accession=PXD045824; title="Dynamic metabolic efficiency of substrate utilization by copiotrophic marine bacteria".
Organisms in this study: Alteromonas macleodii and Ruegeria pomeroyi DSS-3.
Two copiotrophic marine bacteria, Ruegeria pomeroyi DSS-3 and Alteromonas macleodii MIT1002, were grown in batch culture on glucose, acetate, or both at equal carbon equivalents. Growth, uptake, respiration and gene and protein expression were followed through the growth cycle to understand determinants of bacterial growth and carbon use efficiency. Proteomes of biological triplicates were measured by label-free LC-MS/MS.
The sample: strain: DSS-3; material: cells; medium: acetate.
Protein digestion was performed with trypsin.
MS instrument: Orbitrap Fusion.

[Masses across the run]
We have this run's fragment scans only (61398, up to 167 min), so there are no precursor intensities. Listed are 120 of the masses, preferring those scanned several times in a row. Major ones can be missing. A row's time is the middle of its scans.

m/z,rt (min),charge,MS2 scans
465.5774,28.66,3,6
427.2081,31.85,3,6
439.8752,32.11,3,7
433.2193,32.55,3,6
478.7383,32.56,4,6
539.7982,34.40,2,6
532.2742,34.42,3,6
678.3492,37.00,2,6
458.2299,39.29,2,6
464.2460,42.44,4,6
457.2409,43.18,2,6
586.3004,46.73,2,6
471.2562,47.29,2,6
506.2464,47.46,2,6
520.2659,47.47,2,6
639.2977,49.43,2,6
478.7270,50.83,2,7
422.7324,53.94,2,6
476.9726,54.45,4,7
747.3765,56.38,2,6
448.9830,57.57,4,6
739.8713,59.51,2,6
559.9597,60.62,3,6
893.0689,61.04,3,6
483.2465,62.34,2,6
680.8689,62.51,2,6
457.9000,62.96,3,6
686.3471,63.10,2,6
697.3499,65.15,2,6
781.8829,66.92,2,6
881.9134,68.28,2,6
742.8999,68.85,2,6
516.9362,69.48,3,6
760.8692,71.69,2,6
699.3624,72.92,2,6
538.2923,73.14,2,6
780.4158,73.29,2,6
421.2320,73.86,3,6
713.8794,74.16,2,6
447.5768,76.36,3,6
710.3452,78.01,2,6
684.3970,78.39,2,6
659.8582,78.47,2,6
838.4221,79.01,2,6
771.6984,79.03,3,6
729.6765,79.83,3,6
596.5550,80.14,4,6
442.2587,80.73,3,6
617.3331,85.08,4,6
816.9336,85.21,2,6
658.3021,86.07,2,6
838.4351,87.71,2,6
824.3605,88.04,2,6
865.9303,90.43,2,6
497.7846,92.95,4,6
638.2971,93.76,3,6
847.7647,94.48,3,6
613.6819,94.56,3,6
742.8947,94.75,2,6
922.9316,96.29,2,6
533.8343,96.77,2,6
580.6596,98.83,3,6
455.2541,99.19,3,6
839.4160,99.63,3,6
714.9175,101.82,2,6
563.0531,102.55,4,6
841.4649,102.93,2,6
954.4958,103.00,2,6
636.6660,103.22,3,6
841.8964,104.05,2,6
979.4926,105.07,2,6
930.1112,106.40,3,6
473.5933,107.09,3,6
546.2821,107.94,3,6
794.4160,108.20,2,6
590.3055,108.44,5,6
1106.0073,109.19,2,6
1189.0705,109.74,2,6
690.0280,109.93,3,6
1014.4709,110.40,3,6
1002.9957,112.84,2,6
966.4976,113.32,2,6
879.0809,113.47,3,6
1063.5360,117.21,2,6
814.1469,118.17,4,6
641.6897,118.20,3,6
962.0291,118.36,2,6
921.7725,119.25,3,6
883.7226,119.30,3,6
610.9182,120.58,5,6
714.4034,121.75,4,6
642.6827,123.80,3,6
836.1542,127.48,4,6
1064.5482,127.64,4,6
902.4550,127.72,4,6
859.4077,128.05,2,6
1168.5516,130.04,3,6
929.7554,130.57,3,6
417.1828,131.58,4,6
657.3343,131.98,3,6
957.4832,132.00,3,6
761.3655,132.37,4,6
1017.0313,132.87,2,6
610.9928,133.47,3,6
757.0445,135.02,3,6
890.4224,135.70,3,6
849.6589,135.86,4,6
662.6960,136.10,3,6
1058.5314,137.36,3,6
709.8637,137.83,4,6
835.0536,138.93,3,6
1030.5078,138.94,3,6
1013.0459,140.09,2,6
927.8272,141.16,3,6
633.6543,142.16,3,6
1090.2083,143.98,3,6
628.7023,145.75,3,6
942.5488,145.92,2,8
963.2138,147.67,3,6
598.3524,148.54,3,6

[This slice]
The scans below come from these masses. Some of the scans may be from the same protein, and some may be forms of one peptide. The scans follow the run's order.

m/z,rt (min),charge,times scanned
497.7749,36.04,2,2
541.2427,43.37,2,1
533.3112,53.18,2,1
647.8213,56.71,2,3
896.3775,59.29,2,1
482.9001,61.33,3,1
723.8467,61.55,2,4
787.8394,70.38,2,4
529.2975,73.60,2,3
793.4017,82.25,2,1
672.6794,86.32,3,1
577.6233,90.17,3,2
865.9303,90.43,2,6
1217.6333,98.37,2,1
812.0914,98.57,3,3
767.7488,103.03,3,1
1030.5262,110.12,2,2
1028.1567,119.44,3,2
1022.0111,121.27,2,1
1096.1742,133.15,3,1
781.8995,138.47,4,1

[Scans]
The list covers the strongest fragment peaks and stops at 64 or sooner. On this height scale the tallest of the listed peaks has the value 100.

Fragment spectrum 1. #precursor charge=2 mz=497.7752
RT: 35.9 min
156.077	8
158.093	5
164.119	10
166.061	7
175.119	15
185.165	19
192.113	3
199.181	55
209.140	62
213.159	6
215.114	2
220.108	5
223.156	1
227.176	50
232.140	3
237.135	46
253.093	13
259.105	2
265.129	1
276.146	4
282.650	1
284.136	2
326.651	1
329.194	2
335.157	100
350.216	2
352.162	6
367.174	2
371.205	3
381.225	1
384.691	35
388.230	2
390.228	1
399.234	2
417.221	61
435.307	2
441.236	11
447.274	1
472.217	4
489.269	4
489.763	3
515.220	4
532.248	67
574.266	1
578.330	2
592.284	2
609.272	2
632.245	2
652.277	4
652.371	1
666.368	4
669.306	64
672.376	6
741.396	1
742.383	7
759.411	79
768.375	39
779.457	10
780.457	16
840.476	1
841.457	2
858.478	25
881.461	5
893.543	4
Peak identities:
y1	175.119
y2	232.140
y4	417.221
y5	532.248
y6	669.306
y6^2	335.157
y7	768.375
y7^2	384.691
y8	881.461
y8^2	441.236
b2	227.176
b5	578.330
y1-NH3	158.093
y2-NH3	215.114
y5-NH3	515.220
y6-NH3	652.277
a2	199.181
internal-LV-CO	185.165
internal-VH-CO	209.140
internal-LV	213.159
internal-VH	237.135
internal-HD	253.093
internal-LVH	350.216
internal-VHD	352.162
First choice: LLVHDGQGR [99%]
From: Inosine-5'-monophosphate dehydrogenase (guaB, Q5LRT5)

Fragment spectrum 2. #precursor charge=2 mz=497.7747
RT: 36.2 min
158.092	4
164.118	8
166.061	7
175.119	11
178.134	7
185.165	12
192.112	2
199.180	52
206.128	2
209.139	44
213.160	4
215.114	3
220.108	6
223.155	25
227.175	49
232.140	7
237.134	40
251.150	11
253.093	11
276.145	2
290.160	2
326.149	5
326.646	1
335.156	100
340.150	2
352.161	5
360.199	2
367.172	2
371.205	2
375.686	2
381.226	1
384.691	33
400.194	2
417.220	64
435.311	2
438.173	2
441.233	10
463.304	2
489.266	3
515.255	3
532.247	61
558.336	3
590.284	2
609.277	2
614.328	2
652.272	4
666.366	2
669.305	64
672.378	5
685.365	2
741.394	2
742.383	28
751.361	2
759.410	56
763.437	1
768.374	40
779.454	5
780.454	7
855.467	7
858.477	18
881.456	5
Same precursor as scan 1 and at about the same time. The peaks in common include that scan's y4, y5, y6, y6^2, y7, y7^2, y8 and y8^2.
Peak identities:
y1	175.119
y2	232.140
y3	360.199
y4	417.220
y5	532.247
y6	669.305
y6^2	335.156
y7	768.374
y7^2	384.691
y8	881.456
y8^2	441.233
b2	227.175
b4	463.304
y1-NH3	158.092
y2-NH3	215.114
y4-NH3	400.194
y6-H2O^2	326.149
y6-NH3^2	326.646
y7-H2O^2	375.686
a2	199.180
a4	435.311
precursor-NH3^2	489.266
internal-LV-CO	185.165
internal-VH-CO	209.139
internal-LV	213.160
internal-VH	237.134
internal-HD	253.093
internal-VHD	352.161
internal-HDGQ	438.173
First choice: LLVHDGQGR [99%]
From: Inosine-5'-monophosphate dehydrogenase (guaB, Q5LRT5)
Further peaks fit a co-eluting peptide: HIGAVGPEGR/2 at m/z 496.77, with b2 251.150, y5 515.255, y6 614.328, y7 685.365, y8 742.383, y9 855.467

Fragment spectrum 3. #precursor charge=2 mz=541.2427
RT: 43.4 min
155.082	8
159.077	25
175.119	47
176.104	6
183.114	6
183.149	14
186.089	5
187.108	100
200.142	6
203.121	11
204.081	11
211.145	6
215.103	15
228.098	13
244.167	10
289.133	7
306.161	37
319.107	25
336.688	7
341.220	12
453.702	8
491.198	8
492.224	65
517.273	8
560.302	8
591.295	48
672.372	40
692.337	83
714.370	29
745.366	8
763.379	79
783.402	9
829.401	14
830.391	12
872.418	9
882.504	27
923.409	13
Peak identities:
y1	175.119
y2	306.161
y4	492.224
y5	591.295
y6	692.337
y7	763.379
y8	923.409
b2	159.077
b3	319.107
b5	491.198
y2-NH3	289.133
y7-H2O	745.366
First choice: TGC(cam)ATVGEMR [99%]
From: Inosine-5'-monophosphate dehydrogenase (guaB, Q5LRT5)

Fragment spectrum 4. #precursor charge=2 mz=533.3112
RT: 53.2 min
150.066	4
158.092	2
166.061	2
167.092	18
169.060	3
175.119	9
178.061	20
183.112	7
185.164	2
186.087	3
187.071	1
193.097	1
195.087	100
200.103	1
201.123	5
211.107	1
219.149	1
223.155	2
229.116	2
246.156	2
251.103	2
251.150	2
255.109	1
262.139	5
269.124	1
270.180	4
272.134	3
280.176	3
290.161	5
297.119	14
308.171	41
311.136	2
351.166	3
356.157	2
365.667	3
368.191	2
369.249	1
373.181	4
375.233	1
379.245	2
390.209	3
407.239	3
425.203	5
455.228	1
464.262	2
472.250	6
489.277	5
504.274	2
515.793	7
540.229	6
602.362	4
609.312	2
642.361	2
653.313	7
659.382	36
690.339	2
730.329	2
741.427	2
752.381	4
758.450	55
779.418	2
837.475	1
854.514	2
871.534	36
Peak identities:
y1	175.119
y3	390.209
y4	489.277
y5	602.362
y6	659.382
y7	758.450
y8	871.534
b2	195.087
b3	308.171
b4	407.239
b5	464.262
y1-NH3	158.092
y2-NH3	272.134
y3-NH3	373.181
y4-NH3	472.250
y6-NH3	642.361
y7-NH3	741.427
y8-NH3	854.514
b3-H2O	290.161
a2	167.092
a3	280.176
a4	379.245
internal-VT-H2O	183.112
internal-VT	201.123
internal-HI-CO	223.155
internal-HI	251.150
internal-IVG	270.180
internal-VGIV	369.249
First choice: GHIVGIVTNR [99%]
From: Inosine-5'-monophosphate dehydrogenase (guaB, Q5LRT5)
Further peaks fit a co-eluting peptide: EGQVLDYDK/2 at m/z 533.76, with b2 187.071, y2 262.139, y3 425.203, y4 540.229, y5 653.313, y6 752.381

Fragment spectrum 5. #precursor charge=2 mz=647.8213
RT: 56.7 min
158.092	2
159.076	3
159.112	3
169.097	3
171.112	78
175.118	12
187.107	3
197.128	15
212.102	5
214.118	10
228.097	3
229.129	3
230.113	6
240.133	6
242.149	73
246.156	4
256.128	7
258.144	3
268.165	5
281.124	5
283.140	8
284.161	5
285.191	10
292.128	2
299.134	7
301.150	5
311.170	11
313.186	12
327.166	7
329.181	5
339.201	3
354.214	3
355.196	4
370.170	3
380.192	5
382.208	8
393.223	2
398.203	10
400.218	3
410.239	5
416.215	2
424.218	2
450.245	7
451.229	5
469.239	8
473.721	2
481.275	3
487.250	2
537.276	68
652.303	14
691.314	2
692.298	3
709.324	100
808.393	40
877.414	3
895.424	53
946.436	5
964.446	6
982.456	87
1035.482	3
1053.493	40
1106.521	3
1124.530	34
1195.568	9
Peak identities:
y1	175.118
y2	246.156
y3	393.223
y4	450.245
y5	537.276
y6	652.303
y7	709.324
y8	808.393
y9	895.424
y10	982.456
y11	1053.493
y12	1124.530
y13	1195.568
b2	171.112
b3	242.149
b4	313.186
b5	400.218
b6	487.250
y1-NH3	158.092
y2-NH3	229.129
y7-H2O	691.314
y7-NH3	692.298
y9-H2O	877.414
y10-H2O	964.446
y11-H2O	1035.482
y12-H2O	1106.521
b5-H2O	382.208
b6-H2O	469.239
a4	285.191
internal-AS	159.076
internal-SV-CO	159.112
internal-SV-H2O	169.097
internal-SV	187.107
internal-AAS-H2O	212.102
internal-AAA	214.118
internal-AAS	230.113
internal-SGF	292.128
internal-AAAS	301.150
First choice: VAAASSVGDSGFAR [99%]
From: Inosine-5'-monophosphate dehydrogenase (guaB, Q5LRT5)

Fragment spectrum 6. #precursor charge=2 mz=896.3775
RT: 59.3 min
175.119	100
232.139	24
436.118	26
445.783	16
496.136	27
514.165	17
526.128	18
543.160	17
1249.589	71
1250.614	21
Peak identities:
y1	175.119
y2	232.139
First choice: KYTDDVEFSC(cam)EDAGR [40%]; anything else [60%]
From: 2-isopropylmalate synthase (leuA, A0AB36FXR5, Alteromonas macleodii), if the peptide is right

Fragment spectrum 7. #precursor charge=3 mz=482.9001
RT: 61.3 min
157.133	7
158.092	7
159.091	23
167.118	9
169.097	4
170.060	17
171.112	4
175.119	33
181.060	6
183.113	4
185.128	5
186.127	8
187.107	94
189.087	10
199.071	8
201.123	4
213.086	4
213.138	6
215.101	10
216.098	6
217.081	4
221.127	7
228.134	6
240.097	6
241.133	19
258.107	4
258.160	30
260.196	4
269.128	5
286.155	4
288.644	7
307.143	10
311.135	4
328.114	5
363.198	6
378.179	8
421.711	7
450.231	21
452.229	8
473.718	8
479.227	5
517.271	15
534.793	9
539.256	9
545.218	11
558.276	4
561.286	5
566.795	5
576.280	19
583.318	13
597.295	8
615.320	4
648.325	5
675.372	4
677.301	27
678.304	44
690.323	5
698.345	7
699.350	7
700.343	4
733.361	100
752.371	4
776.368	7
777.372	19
Peak identities:
y2	307.143
y3	378.179
y4	479.227
y5	576.280
y5^2	288.644
y6	690.323
b2	217.081
b5	545.218
b2-H2O	199.071
b3-H2O	328.114
a2	189.087
First choice: DTEQAVLNPTAC(cam)K [90%]
From: Inosine-5'-monophosphate dehydrogenase (guaB, Q5LRT5)
Further peaks fit a co-eluting peptide: KTETTLATFSTSR/3 at m/z 481.59, with y1 175.119, y3 363.198, y4 450.231, b5 561.286, y5 597.295, y6 698.345

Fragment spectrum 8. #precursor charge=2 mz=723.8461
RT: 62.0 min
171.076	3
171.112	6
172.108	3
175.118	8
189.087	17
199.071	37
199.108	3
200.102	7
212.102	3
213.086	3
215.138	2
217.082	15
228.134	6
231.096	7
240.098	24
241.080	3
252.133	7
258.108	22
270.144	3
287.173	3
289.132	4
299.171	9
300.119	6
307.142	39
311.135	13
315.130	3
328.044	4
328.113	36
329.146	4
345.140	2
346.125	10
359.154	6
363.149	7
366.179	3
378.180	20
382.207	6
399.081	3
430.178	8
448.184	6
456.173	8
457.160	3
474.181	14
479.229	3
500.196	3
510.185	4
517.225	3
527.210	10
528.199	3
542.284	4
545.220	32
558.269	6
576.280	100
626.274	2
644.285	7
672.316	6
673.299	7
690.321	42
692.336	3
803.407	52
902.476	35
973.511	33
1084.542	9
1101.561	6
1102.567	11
The same neutral mass as scan 7, at another charge. Shared peaks include that scan's b2, b5, y2, y3, y4, y5 and y6.
Peak identities:
y2	307.142
y3	378.180
y4	479.229
y5	576.280
y6	690.321
y7	803.407
y8	902.476
y9	973.511
y10	1101.561
b2	217.082
b3	346.125
b4	474.181
b5	545.220
b6	644.285
y2-H2O	289.132
y5-H2O	558.269
y6-H2O	672.316
y6-NH3	673.299
y10-NH3	1084.542
y10-H2O^2	542.284
b2-H2O	199.071
b3-H2O	328.113
b4-H2O	456.173
b4-NH3	457.160
b5-H2O	527.210
b6-H2O	626.274
a2	189.087
a5	517.225
internal-AV	171.112
internal-QA-CO	172.108
internal-PT	199.108
internal-QA	200.102
internal-NP	212.102
internal-TE-H2O	213.086
internal-LN	228.134
internal-TE	231.096
internal-EQ-H2O	240.098
internal-PTA-H2O	252.133
internal-EQ	258.108
internal-PTA	270.144
internal-QAV	299.171
internal-EQA-H2O	311.135
internal-EQA	329.146
internal-TEQ	359.154
First choice: DTEQAVLNPTAC(cam)K [99%]
From: Inosine-5'-monophosphate dehydrogenase (guaB, Q5LRT5)

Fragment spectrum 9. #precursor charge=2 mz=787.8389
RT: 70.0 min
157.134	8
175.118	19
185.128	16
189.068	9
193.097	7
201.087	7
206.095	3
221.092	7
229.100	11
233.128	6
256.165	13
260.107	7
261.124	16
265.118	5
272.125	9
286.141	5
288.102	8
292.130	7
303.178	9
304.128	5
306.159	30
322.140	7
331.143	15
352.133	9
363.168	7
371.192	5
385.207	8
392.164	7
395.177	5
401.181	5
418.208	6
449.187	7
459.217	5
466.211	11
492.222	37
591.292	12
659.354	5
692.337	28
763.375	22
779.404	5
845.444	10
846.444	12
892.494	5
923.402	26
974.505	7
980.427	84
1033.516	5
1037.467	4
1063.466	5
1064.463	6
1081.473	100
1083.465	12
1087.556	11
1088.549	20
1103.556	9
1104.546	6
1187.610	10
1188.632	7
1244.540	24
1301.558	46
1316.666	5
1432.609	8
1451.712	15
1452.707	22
Relative to scan 3, the neutral mass is about 493.19 Da heavier. Shared peaks include that scan's y1, y2, y4, y5, y6, y7 and y8.
Peak identities:
y1	175.118
y2	306.159
y4	492.222
y5	591.292
y6	692.337
y7	763.375
y8	923.402
y9	980.427
y10	1081.473
y11	1244.540
y12	1301.558
y13	1432.609
b4	331.143
b11	1083.465
y10-H2O	1063.466
internal-MG	189.068
internal-GY-CO	193.097
internal-GY	221.092
internal-AMG	260.107
internal-YT	265.118
internal-VGE	286.141
internal-GYT-H2O	304.128
internal-GYT	322.140
internal-MGY	352.133
y10-H2O+i	1064.463
First choice: AAMGYTGC(cam)ATVGEMR [99%]
From: Inosine-5'-monophosphate dehydrogenase (guaB, Q5LRT5)

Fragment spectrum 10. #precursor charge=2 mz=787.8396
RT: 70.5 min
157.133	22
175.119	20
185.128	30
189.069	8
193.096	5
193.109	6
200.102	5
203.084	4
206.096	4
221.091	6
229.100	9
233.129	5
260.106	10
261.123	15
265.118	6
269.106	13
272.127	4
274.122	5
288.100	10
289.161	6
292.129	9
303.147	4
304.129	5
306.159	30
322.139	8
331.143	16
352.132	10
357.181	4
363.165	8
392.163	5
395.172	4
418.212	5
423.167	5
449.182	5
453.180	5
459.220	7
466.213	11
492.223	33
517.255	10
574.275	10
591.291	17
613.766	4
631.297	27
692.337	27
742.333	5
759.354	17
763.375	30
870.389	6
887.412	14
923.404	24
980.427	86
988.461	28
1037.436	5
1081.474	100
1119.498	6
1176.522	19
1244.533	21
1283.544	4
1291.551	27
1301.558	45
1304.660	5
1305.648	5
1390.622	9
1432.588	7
The same precursor as scan 9. Recurring here: that scan's y6, y7, y8, y9, y10, y11, y12 and y13.
Peak identities:
y1	175.119
y2	306.159
y4	492.223
y5	591.291
y6	692.337
y7	763.375
y8	923.404
y9	980.427
y10	1081.474
y11	1244.533
y12	1301.558
y13	1432.588
b3	274.122
b4	331.143
y11-H2O^2	613.766
y12-H2O	1283.544
a4	303.147
internal-MG	189.069
internal-GY-CO	193.096
internal-AM	203.084
internal-GY	221.091
internal-AMG	260.106
internal-YT	265.118
internal-GYT-H2O	304.129
internal-GYT	322.139
internal-MGY	352.132
internal-AMGY	423.167
internal-MGYT	453.180
First choice: AAMGYTGC(cam)ATVGEMR [99%]
From: Inosine-5'-monophosphate dehydrogenase (guaB, Q5LRT5)
Further peaks fit a co-eluting peptide: ALVDGMTQQGGPMNR/2 at m/z 787.87, with b2 185.128, y2 289.161, y4 517.255, y5 574.275, y6 631.297, y7 759.354, y8 887.412, y9 988.461, y10 1119.498, y11 1176.522, y12 1291.551, y13 1390.622

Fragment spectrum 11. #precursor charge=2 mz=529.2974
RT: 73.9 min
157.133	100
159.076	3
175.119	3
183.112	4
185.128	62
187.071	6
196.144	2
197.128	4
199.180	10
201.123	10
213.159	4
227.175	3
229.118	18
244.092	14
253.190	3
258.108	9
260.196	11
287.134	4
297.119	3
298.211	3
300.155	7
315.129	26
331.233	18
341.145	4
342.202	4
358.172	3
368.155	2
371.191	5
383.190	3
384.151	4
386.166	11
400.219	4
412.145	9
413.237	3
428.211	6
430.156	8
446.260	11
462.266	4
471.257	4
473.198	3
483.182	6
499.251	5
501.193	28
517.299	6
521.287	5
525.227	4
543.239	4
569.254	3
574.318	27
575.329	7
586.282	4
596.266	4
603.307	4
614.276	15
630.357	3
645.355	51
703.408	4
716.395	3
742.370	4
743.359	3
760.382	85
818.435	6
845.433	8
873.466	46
Peak identities:
y2	260.196
y3	331.233
y4	446.260
y5	517.299
y6	574.318
y7	645.355
y8	760.382
y9	873.466
b2	185.128
b3	298.211
b4	413.237
y8-H2O	742.370
y8-NH3	743.359
a2	157.133
internal-DA-CO	159.076
internal-DA	187.071
internal-LI-CO	199.180
internal-ID-CO	201.123
internal-LI	227.175
internal-ID	229.118
internal-DAG	244.092
internal-ADA	258.108
internal-IDA	300.155
internal-DAGA	315.129
internal-LID	342.202
internal-ADAI	371.191
First choice: ALIDAGADAIK [99%]
From: Inosine-5'-monophosphate dehydrogenase (guaB, Q5LRT5)

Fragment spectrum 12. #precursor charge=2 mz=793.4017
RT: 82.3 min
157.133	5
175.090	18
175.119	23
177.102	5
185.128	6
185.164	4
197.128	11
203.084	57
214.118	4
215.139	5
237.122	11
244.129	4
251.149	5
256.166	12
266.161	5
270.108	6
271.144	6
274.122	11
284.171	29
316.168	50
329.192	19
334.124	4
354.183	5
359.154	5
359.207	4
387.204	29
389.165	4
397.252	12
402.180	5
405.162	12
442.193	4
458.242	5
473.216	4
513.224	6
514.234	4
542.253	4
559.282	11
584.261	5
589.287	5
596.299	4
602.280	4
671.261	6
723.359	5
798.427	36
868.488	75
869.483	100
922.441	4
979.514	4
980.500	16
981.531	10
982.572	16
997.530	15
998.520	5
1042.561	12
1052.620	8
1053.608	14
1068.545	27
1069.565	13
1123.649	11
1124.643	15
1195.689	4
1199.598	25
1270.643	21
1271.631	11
Peak identities:
y2	284.171
y3	397.252
y8	798.427
y9	869.483
y10	997.530
y11	1068.545
y12	1199.598
y13	1270.643
b2	203.084
b3	316.168
b4	387.204
b6	589.287
y2-H2O	266.161
y10-NH3	980.500
a2	175.090
a4	359.207
internal-AI-CO	157.133
internal-AI	185.128
internal-IH	251.149
internal-AIA	256.166
internal-AMA	274.122
internal-AMAQ	402.180
First choice: MAIAMAQAGGMGVIHK [99%]
From: Inosine-5'-monophosphate dehydrogenase (guaB, Q5LRT5)

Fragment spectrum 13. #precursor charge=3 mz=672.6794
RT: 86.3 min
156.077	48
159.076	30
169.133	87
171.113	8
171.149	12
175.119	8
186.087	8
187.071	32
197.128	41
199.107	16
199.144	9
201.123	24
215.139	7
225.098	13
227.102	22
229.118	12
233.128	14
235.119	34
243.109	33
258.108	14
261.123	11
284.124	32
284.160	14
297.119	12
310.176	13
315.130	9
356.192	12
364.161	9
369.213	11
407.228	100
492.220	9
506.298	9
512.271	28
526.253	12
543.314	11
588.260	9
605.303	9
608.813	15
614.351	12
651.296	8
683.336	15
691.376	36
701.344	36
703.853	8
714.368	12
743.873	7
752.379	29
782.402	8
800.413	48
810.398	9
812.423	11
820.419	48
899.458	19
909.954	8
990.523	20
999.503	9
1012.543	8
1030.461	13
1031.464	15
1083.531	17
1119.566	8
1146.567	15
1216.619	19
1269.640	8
Peak identities:
y2	310.176
y3	407.228
y4	506.298
y6	691.376
y7	820.419
y9	990.523
y10	1119.566
y11	1216.619
y11^2	608.813
b2	187.071
b3	258.108
b6	588.260
b7	701.344
b8	800.413
b11	1083.531
b7-H2O	683.336
b8-H2O	782.402
a2	159.076
internal-PEG	284.124
internal-EGQ-H2O	297.119
internal-EGQ	315.130
internal-PEGIE	526.253
First choice: DAASDKLVPEGIEGQVPYK [99%]
From: Inosine-5'-monophosphate dehydrogenase (guaB, Q5LRT5)

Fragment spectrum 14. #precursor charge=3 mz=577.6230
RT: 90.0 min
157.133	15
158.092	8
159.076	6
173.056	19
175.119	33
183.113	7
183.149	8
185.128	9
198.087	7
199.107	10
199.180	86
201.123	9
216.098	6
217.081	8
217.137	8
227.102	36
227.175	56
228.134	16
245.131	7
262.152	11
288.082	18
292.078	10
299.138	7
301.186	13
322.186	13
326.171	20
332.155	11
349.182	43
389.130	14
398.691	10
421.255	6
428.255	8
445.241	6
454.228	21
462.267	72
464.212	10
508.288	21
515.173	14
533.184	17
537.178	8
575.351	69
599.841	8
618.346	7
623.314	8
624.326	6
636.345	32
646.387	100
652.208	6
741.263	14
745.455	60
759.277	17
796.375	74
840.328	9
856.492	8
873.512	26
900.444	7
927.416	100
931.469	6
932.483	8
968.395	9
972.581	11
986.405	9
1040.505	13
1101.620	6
Peak identities:
y1	175.119
y2	262.152
y3	349.182
y4	462.267
y5	575.351
y6	646.387
y7	745.455
y8	873.512
y9	972.581
y10	1101.620
y11^2	599.841
b2	173.056
b3	288.082
b4	389.130
b6	533.184
b8	759.277
b10	986.405
y1-NH3	158.092
y3-NH3	332.155
y4-NH3	445.241
y8-NH3	856.492
y8-H2O^2	428.255
b6-H2O	515.173
b8-H2O	741.263
b9-H2O	840.328
b10-H2O	968.395
internal-AI-CO	157.133
internal-TG	159.076
internal-LS-H2O	183.113
internal-AI	185.128
internal-PE-CO	199.107
internal-IL-CO	199.180
internal-LS	201.123
internal-DT	217.081
internal-PE	227.102
internal-IL	227.175
internal-VQ	228.134
internal-PEV	326.171
internal-PEVQ	454.228
First choice: DGDTGSPEVQVAILSSR [99%]
From: Small ribosomal subunit protein uS15 (rpsO, Q5LLT1)

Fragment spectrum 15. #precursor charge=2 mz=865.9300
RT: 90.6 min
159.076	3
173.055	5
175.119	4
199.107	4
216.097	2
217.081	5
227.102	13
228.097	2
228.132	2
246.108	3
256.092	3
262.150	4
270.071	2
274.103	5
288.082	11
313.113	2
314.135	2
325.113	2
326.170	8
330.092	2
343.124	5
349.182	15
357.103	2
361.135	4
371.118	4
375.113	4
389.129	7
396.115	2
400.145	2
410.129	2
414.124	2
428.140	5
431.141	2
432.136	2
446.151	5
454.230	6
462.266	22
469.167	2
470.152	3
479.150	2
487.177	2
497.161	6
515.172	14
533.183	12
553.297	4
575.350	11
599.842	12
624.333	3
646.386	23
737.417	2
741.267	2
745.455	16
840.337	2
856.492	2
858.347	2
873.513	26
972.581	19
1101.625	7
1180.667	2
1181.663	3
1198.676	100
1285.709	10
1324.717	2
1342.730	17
Same neutral mass as scan 14, in a different charge state. Shared peaks include that scan's y4, y5, y6, y7, y8, y9, y10 and y11^2.
Peak identities:
y1	175.119
y2	262.150
y3	349.182
y4	462.266
y5	575.350
y6	646.386
y7	745.455
y8	873.513
y9	972.581
y10	1101.625
y11	1198.676
y11^2	599.842
y12	1285.709
y13	1342.730
b2	173.055
b3	288.082
b4	389.129
b5	446.151
b6	533.183
b9	858.347
y8-NH3	856.492
y11-H2O	1180.667
y13-H2O	1324.717
b3-H2O	270.071
b4-H2O	371.118
b5-H2O	428.140
b6-H2O	515.172
b8-H2O	741.267
b9-H2O	840.337
a4	361.135
internal-TG	159.076
internal-PE-CO	199.107
internal-DT	217.081
internal-PE	227.102
internal-TGS-H2O	228.097
internal-VQ	228.132
internal-TGS	246.108
internal-GDT-H2O	256.092
internal-GDT	274.103
internal-SPE	314.135
internal-PEV	326.170
internal-PEVQ	454.230
internal-PEVQV	553.297
internal-PEVQVA	624.333
y11-H2O+i	1181.663
First choice: DGDTGSPEVQVAILSSR [99%]
From: Small ribosomal subunit protein uS15 (rpsO, Q5LLT1)

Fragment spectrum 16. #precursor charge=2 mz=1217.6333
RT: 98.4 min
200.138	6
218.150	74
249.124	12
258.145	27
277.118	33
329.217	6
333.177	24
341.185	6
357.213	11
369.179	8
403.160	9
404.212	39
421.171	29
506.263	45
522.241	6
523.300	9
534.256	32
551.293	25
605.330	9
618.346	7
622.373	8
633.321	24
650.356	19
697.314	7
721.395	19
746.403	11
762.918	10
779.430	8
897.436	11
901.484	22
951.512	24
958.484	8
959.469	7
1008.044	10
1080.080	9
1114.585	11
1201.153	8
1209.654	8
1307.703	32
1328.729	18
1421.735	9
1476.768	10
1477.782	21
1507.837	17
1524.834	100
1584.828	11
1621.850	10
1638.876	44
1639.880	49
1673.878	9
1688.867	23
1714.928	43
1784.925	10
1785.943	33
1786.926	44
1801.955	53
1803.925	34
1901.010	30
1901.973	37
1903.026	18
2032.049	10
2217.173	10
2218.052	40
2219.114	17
Peak identities:
y2	218.150
y3	333.177
y4	404.212
y6	618.346
y7	746.403
y9	958.484
y10	1114.585
y14	1524.834
y14^2	762.918
y15	1638.876
y16	1801.955
y16^2	901.484
y17	1901.010
b2	277.118
b4	421.171
b5	534.256
b6	633.321
b13	1476.768
b15	1688.867
y2-H2O	200.138
y11-H2O	1209.654
y11-H2O^2	605.330
y15-NH3	1621.850
y16-NH3	1784.925
b4-H2O	403.160
a2	249.124
a5	506.263
internal-SGI	258.145
internal-SGIV	357.213
y15+i	1639.880
First choice: FESGIVYNPVTLRPDQTIADAK [99%]
From: Inosine-5'-monophosphate dehydrogenase (guaB, Q5LRT5)

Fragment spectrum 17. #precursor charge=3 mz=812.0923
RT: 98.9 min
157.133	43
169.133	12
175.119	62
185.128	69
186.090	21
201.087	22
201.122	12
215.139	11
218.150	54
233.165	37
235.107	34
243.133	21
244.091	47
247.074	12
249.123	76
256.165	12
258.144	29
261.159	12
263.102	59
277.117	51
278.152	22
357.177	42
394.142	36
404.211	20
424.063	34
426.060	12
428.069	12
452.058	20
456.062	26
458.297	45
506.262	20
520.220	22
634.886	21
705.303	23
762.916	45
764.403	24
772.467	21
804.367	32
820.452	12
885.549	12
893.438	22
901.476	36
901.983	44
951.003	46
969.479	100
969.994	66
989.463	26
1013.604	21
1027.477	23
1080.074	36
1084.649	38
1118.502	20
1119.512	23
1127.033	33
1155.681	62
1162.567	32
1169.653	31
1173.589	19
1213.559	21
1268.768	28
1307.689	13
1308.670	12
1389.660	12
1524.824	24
The same neutral mass as scan 16, at another charge and at about the same time. Recurring here: that scan's b2, y2, y4, y14, y14^2 and y16^2.
Peak identities:
y2	218.150
y4	404.211
y14	1524.824
y14^2	762.916
y16^2	901.476
y17^2	951.003
b2	277.117
y2-NH3	201.122
b9-H2O	989.463
a2	249.123
y16^2+i	901.983
First choice: FESGIVYNPVTLRPDQTIADAK [90%]
From: Inosine-5'-monophosphate dehydrogenase (guaB, Q5LRT5)

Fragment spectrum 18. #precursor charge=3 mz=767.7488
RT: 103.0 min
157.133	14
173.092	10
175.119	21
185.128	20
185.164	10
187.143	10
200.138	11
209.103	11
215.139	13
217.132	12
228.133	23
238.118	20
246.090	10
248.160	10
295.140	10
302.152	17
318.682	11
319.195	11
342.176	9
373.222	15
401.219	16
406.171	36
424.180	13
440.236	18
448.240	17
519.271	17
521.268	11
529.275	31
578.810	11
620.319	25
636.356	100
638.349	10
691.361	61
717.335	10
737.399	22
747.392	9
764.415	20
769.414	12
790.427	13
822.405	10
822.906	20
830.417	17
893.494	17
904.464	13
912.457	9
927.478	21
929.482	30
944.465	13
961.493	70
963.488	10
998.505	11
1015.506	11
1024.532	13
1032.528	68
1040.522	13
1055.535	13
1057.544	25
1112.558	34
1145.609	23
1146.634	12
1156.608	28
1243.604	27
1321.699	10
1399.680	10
Peak identities:
y2	248.160
y3	319.195
y4	448.240
y5	519.271
y6	620.319
y7	691.361
y8	790.427
y9	904.464
y10	961.493
y11	1032.528
y12	1145.609
b7	830.417
b8	929.482
b9	1057.544
b9^2	529.275
b10	1156.608
b10^2	578.810
y6-NH3^2	302.152
y10-NH3	944.465
y11-NH3	1015.506
b8-NH3	912.457
b9-NH3	1040.522
b14-H2O^2	747.392
internal-IA-CO	157.133
internal-AT	173.092
internal-IA	185.128
internal-VQ-CO	200.138
internal-VQ	228.133
internal-NM	246.090
internal-AGNV	342.176
First choice: IKQQSNMVQVIAGNVATAEATK [99%]
From: Inosine-5'-monophosphate dehydrogenase (guaB, Q5LRT5)
Further peaks fit a co-eluting peptide: EGPGTLTPFGVMGGAYQPVGHAR/3 at m/z 767.04, with y1 175.119, y4 440.236, y6 636.356, y7 764.415, y8 927.478, y10 1055.535, y11 1112.558, y14 1399.680

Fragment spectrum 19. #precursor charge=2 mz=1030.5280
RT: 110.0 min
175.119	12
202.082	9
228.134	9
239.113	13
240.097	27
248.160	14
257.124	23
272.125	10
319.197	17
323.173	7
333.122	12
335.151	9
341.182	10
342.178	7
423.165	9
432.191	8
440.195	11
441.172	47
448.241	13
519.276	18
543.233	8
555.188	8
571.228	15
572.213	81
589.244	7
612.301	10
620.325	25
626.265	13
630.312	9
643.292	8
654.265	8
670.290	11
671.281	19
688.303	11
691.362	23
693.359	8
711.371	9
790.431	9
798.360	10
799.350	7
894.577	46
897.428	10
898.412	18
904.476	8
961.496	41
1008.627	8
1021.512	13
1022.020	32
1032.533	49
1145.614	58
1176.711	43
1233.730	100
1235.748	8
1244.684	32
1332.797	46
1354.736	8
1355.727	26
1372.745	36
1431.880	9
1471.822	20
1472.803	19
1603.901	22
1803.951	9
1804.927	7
Compared with scan 18, this peptide measures about 241.18 Da lighter. The peaks in common include that scan's y5, y6, y7, y8, y9, y10, y11 and y12. Shifted by that mass: scan 18's b7 to 589.244 (b5 here), b8 to 688.303 (b6 here).
Peak identities:
y2	248.160
y3	319.197
y4	448.241
y5	519.276
y6	620.325
y7	691.362
y8	790.431
y9	904.476
y10	961.496
y11	1032.533
y12	1145.614
y13	1244.684
y14	1372.745
y15	1471.822
b2	257.124
b5	589.244
b6	688.303
y14-H2O	1354.736
y14-NH3	1355.727
b2-H2O	239.113
b2-NH3	240.097
b4-NH3	441.172
b5-H2O	571.228
b5-NH3	572.213
b6-NH3	671.281
b7-H2O	798.360
b8-H2O	897.428
b8-NH3	898.412
precursor-H2O^2	1021.512
precursor-NH3^2	1022.020
internal-SN	202.082
internal-VQ	228.134
internal-AEA	272.125
internal-SNM	333.122
internal-AGNV	342.178
internal-SNMV	432.191
First choice: QQSNMVQVIAGNVATAEATK [99%]
From: Inosine-5'-monophosphate dehydrogenase (guaB, Q5LRT5)
Further peaks fit a co-eluting peptide: VATSVGDVVGPANPPLVTLVR/2 at m/z 1031.09, with y1 175.119, b7 630.312, y8 894.577, y9 1008.627, y11 1176.711, y12 1233.730, y13 1332.797

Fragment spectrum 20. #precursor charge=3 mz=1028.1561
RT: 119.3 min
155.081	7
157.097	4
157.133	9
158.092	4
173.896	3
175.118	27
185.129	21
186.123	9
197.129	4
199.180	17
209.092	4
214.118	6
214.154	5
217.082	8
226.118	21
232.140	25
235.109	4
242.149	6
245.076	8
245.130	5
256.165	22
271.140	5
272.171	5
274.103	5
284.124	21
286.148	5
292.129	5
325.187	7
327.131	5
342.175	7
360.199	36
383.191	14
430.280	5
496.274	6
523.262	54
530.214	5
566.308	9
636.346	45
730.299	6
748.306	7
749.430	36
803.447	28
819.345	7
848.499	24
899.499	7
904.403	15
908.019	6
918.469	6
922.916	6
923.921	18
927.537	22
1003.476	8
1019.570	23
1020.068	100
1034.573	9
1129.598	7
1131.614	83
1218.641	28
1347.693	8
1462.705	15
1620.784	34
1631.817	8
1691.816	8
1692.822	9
Peak identities:
y1	175.118
y2	232.140
y3	360.199
y4	523.262
y5	636.346
y6	749.430
y7	848.499
y9	1034.573
y10	1131.614
y10^2	566.308
y11	1218.641
y12	1347.693
y16	1691.816
b2	185.129
b3	256.165
b10	904.403
b11	1003.476
y1-NH3	158.092
a2	157.133
internal-PG	155.081
internal-VG	157.097
internal-TD	217.082
internal-IAG	242.149
internal-DE	245.076
internal-MI	245.130
internal-AAGA	271.140
internal-GTD	274.103
internal-PGE	284.124
internal-YQ	292.129
internal-PGEV	383.191
internal-PGEVI	496.274
y16+i	1692.822
First choice: AIAAGASC(cam)AMVGSMIAGTDESPGEVILYQGR [99%]
From: Inosine-5'-monophosphate dehydrogenase (guaB, Q5LRT5)

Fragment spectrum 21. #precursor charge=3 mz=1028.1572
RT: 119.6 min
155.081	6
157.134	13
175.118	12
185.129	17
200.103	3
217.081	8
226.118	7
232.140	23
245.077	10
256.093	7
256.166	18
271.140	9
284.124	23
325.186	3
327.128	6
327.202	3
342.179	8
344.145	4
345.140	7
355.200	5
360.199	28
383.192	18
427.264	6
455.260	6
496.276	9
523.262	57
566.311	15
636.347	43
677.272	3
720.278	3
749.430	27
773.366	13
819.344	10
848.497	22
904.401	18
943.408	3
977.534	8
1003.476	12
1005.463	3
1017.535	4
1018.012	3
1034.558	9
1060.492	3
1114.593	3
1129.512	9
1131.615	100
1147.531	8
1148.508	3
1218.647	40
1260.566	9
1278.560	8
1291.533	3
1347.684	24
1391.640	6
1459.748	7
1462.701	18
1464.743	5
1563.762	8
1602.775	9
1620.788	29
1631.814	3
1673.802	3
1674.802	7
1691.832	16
The same precursor as scan 20 and at about the same time. Shared peaks include scan 20's y6, y7, y9, y10, y10^2, y11, y12 and y16.
Peak identities:
y1	175.118
y2	232.140
y3	360.199
y4	523.262
y5	636.347
y6	749.430
y7	848.497
y8	977.534
y9	1034.558
y10	1131.615
y10^2	566.311
y11	1218.647
y12	1347.684
y14	1563.762
y15	1620.788
y16	1691.832
b2	185.129
b3	256.166
b4	327.202
b6	455.260
b9	773.366
b10	904.401
b11	1003.476
b12	1060.492
b13	1147.531
b14	1278.560
b15	1391.640
y9-NH3	1017.535
y10-NH3	1114.593
y16-H2O	1673.802
y16-NH3	1674.802
b13-H2O	1129.512
a2	157.134
a6	427.264
internal-PG	155.081
internal-AAG	200.103
internal-TD	217.081
internal-DE	245.077
internal-AAGA	271.140
internal-PGE	284.124
internal-AGTD	345.140
internal-PGEV	383.192
internal-PGEVI	496.276
First choice: AIAAGASC(cam)AMVGSMIAGTDESPGEVILYQGR [99%]
From: Inosine-5'-monophosphate dehydrogenase (guaB, Q5LRT5)

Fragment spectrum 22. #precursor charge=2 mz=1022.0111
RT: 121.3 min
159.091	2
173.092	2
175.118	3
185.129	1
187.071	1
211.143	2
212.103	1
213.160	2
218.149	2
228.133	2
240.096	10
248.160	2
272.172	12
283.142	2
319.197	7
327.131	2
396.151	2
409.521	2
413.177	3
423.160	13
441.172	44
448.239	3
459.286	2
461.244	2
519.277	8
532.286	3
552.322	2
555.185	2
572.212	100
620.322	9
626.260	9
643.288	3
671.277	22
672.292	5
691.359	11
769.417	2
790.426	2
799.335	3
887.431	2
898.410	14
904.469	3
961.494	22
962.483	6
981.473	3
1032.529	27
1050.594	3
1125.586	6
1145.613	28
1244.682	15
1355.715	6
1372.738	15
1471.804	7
Against scan 19, this peptide measures about 17.03 Da lighter. Shared peaks include that scan's y8, y9, y10, y11, y12, y13, y14 and y15. Shifted by that mass: scan 19's b2 to 240.096, b5 to 572.212, b6 to 671.277.
Peak identities:
y2	248.160
y3	319.197
y4	448.239
y5	519.277
y6	620.322
y7	691.359
y8	790.426
y9	904.469
y10	961.494
y11	1032.529
y12	1145.613
y13	1244.682
y14	1372.738
y15	1471.804
b2	240.096
b3	327.131
b4	441.172
b5	572.212
b6	671.277
b7	799.335
b8	898.410
y14-NH3	1355.715
b4-H2O	423.160
b5-NH3	555.185
a2	212.103
a4	413.177
a6	643.288
internal-AT	173.092
internal-IA	185.129
internal-VI	213.160
internal-VQ	228.133
First choice: (pyro)-QQSNMVQVIAGNVATAEATK [99%]
From: Inosine-5'-monophosphate dehydrogenase (guaB, Q5LRT5)

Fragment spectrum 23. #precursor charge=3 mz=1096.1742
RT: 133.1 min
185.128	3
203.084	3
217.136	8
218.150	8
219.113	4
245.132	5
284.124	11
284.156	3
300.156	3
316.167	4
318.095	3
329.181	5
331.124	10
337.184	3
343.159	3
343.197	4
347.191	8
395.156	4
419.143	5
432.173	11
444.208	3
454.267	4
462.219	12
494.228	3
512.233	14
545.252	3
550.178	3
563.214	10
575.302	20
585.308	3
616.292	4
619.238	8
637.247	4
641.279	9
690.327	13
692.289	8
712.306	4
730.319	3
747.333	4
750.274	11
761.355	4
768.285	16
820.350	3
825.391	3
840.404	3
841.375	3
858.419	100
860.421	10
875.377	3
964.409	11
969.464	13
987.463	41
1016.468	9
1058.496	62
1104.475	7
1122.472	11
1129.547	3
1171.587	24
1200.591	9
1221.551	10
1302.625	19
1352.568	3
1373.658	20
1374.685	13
Peak identities:
y2	218.150
y3	347.191
y4	462.219
y5	575.302
y6	690.327
y8	858.419
y9	987.463
y9^2	494.228
y10	1058.496
y11	1171.587
y12	1302.625
y13	1373.658
b2	219.113
b6	637.247
b7	768.285
b9	964.409
b11	1122.472
b12	1221.551
y3-H2O	329.181
y4-H2O	444.208
y8-H2O	840.404
y9-H2O	969.464
b6-H2O	619.238
b7-H2O	750.274
b11-H2O	1104.475
internal-LA	185.128
internal-AM	203.084
internal-ML-CO	217.136
internal-ML	245.132
internal-PAD	284.124
internal-DLA	300.156
internal-LAM	316.167
internal-SDD	318.095
internal-TND	331.124
internal-NDL	343.159
internal-TSDD	419.143
internal-TTND	432.173
internal-PVSAV	454.267
internal-PADLD	512.233
internal-PADLDE	641.279
First choice: FATSDDMPVSAVM(ox)TTNDLAMLAEPADLDEAK isolated at M+1 [85%]; anything else [15%]
From: Inosine-5'-monophosphate dehydrogenase (guaB, Q5LRT5)

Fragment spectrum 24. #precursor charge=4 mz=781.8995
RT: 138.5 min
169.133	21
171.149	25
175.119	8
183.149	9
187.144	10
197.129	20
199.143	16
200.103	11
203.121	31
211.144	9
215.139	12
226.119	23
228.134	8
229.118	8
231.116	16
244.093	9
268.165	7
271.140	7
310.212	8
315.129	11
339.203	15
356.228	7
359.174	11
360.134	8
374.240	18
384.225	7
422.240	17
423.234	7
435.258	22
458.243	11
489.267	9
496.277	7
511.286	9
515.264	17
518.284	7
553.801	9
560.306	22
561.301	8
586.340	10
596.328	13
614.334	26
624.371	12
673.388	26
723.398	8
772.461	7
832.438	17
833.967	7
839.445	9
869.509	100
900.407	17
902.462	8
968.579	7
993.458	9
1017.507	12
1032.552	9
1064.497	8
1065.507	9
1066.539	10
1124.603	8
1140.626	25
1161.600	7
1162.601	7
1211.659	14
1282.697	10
Peak identities:
y4	374.240
y5	489.267
y6	560.306
y7	673.388
y8	772.461
y9	869.509
y9^2	435.258
y10	968.579
y12	1140.626
y13	1211.659
y14	1282.697
b2	231.116
b4	359.174
b5	458.243
b6	515.264
b7	614.334
b9	839.445
y4-H2O	356.228
b7-H2O	596.328
a2	203.121
a7	586.340
internal-VP-CO	169.133
internal-LT-CO	187.144
internal-VP	197.129
internal-AQ	200.103
internal-LT	215.139
internal-PQ	226.119
internal-VAG	228.134
internal-AGD	244.093
internal-AQA	271.140
internal-PVI	310.212
internal-AAGD	315.129
internal-PQL	339.203
internal-C(cam)AQ	360.134
internal-PVIAD	496.277
internal-PQLTA	511.286
internal-PQLTAI	624.371
First choice: MVAGVGVPQLTAIMDC(cam)AQAAGDVPVIADGGIK [99%]
From: Inosine-5'-monophosphate dehydrogenase (guaB, Q5LRT5)

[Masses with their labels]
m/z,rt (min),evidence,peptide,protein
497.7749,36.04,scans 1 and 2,LLVHDGQGR,guaB
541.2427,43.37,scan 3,TGC(cam)ATVGEMR,guaB
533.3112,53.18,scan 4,GHIVGIVTNR,guaB
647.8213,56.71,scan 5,VAAASSVGDSGFAR,guaB
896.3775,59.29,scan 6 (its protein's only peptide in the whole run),KYTDDVEFSC(cam)EDAGR (only a guess),"leuA, if the peptide is right (rests on one peptide)"
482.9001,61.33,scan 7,DTEQAVLNPTAC(cam)K,guaB
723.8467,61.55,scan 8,DTEQAVLNPTAC(cam)K,guaB
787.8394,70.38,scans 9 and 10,AAMGYTGC(cam)ATVGEMR,guaB
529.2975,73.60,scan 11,ALIDAGADAIK,guaB
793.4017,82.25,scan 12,MAIAMAQAGGMGVIHK,guaB
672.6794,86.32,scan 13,DAASDKLVPEGIEGQVPYK,guaB
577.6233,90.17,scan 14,DGDTGSPEVQVAILSSR,rpsO
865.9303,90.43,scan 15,DGDTGSPEVQVAILSSR,rpsO
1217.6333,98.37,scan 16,FESGIVYNPVTLRPDQTIADAK,guaB
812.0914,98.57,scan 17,FESGIVYNPVTLRPDQTIADAK,guaB
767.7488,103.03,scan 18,IKQQSNMVQVIAGNVATAEATK,guaB
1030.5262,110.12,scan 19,QQSNMVQVIAGNVATAEATK,guaB
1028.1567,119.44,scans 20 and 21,AIAAGASC(cam)AMVGSMIAGTDESPGEVILYQGR,guaB
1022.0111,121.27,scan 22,(pyro)-QQSNMVQVIAGNVATAEATK,guaB
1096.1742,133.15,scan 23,FATSDDMPVSAVM(ox)TTNDLAMLAEPADLDEAK isolated at M+1,guaB
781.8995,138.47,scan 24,MVAGVGVPQLTAIMDC(cam)AQAAGDVPVIADGGIK,guaB

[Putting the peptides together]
- Scans 1, 2, 3, 4, 5, 7, 8, 9, 10, 11, 12, 13, 16, 17, 18, 19, 20, 21, 22, 23 and 24: 15 peptides of Inosine-5'-monophosphate dehydrogenase (guaB, Q5LRT5). These scans cover residues 55-70, 87-108, 126-135, 139-169, 180-188, 197-209, 217-230, 261-293, 306-337, 345-375, 401-419 and 435-449 of its 482 residues.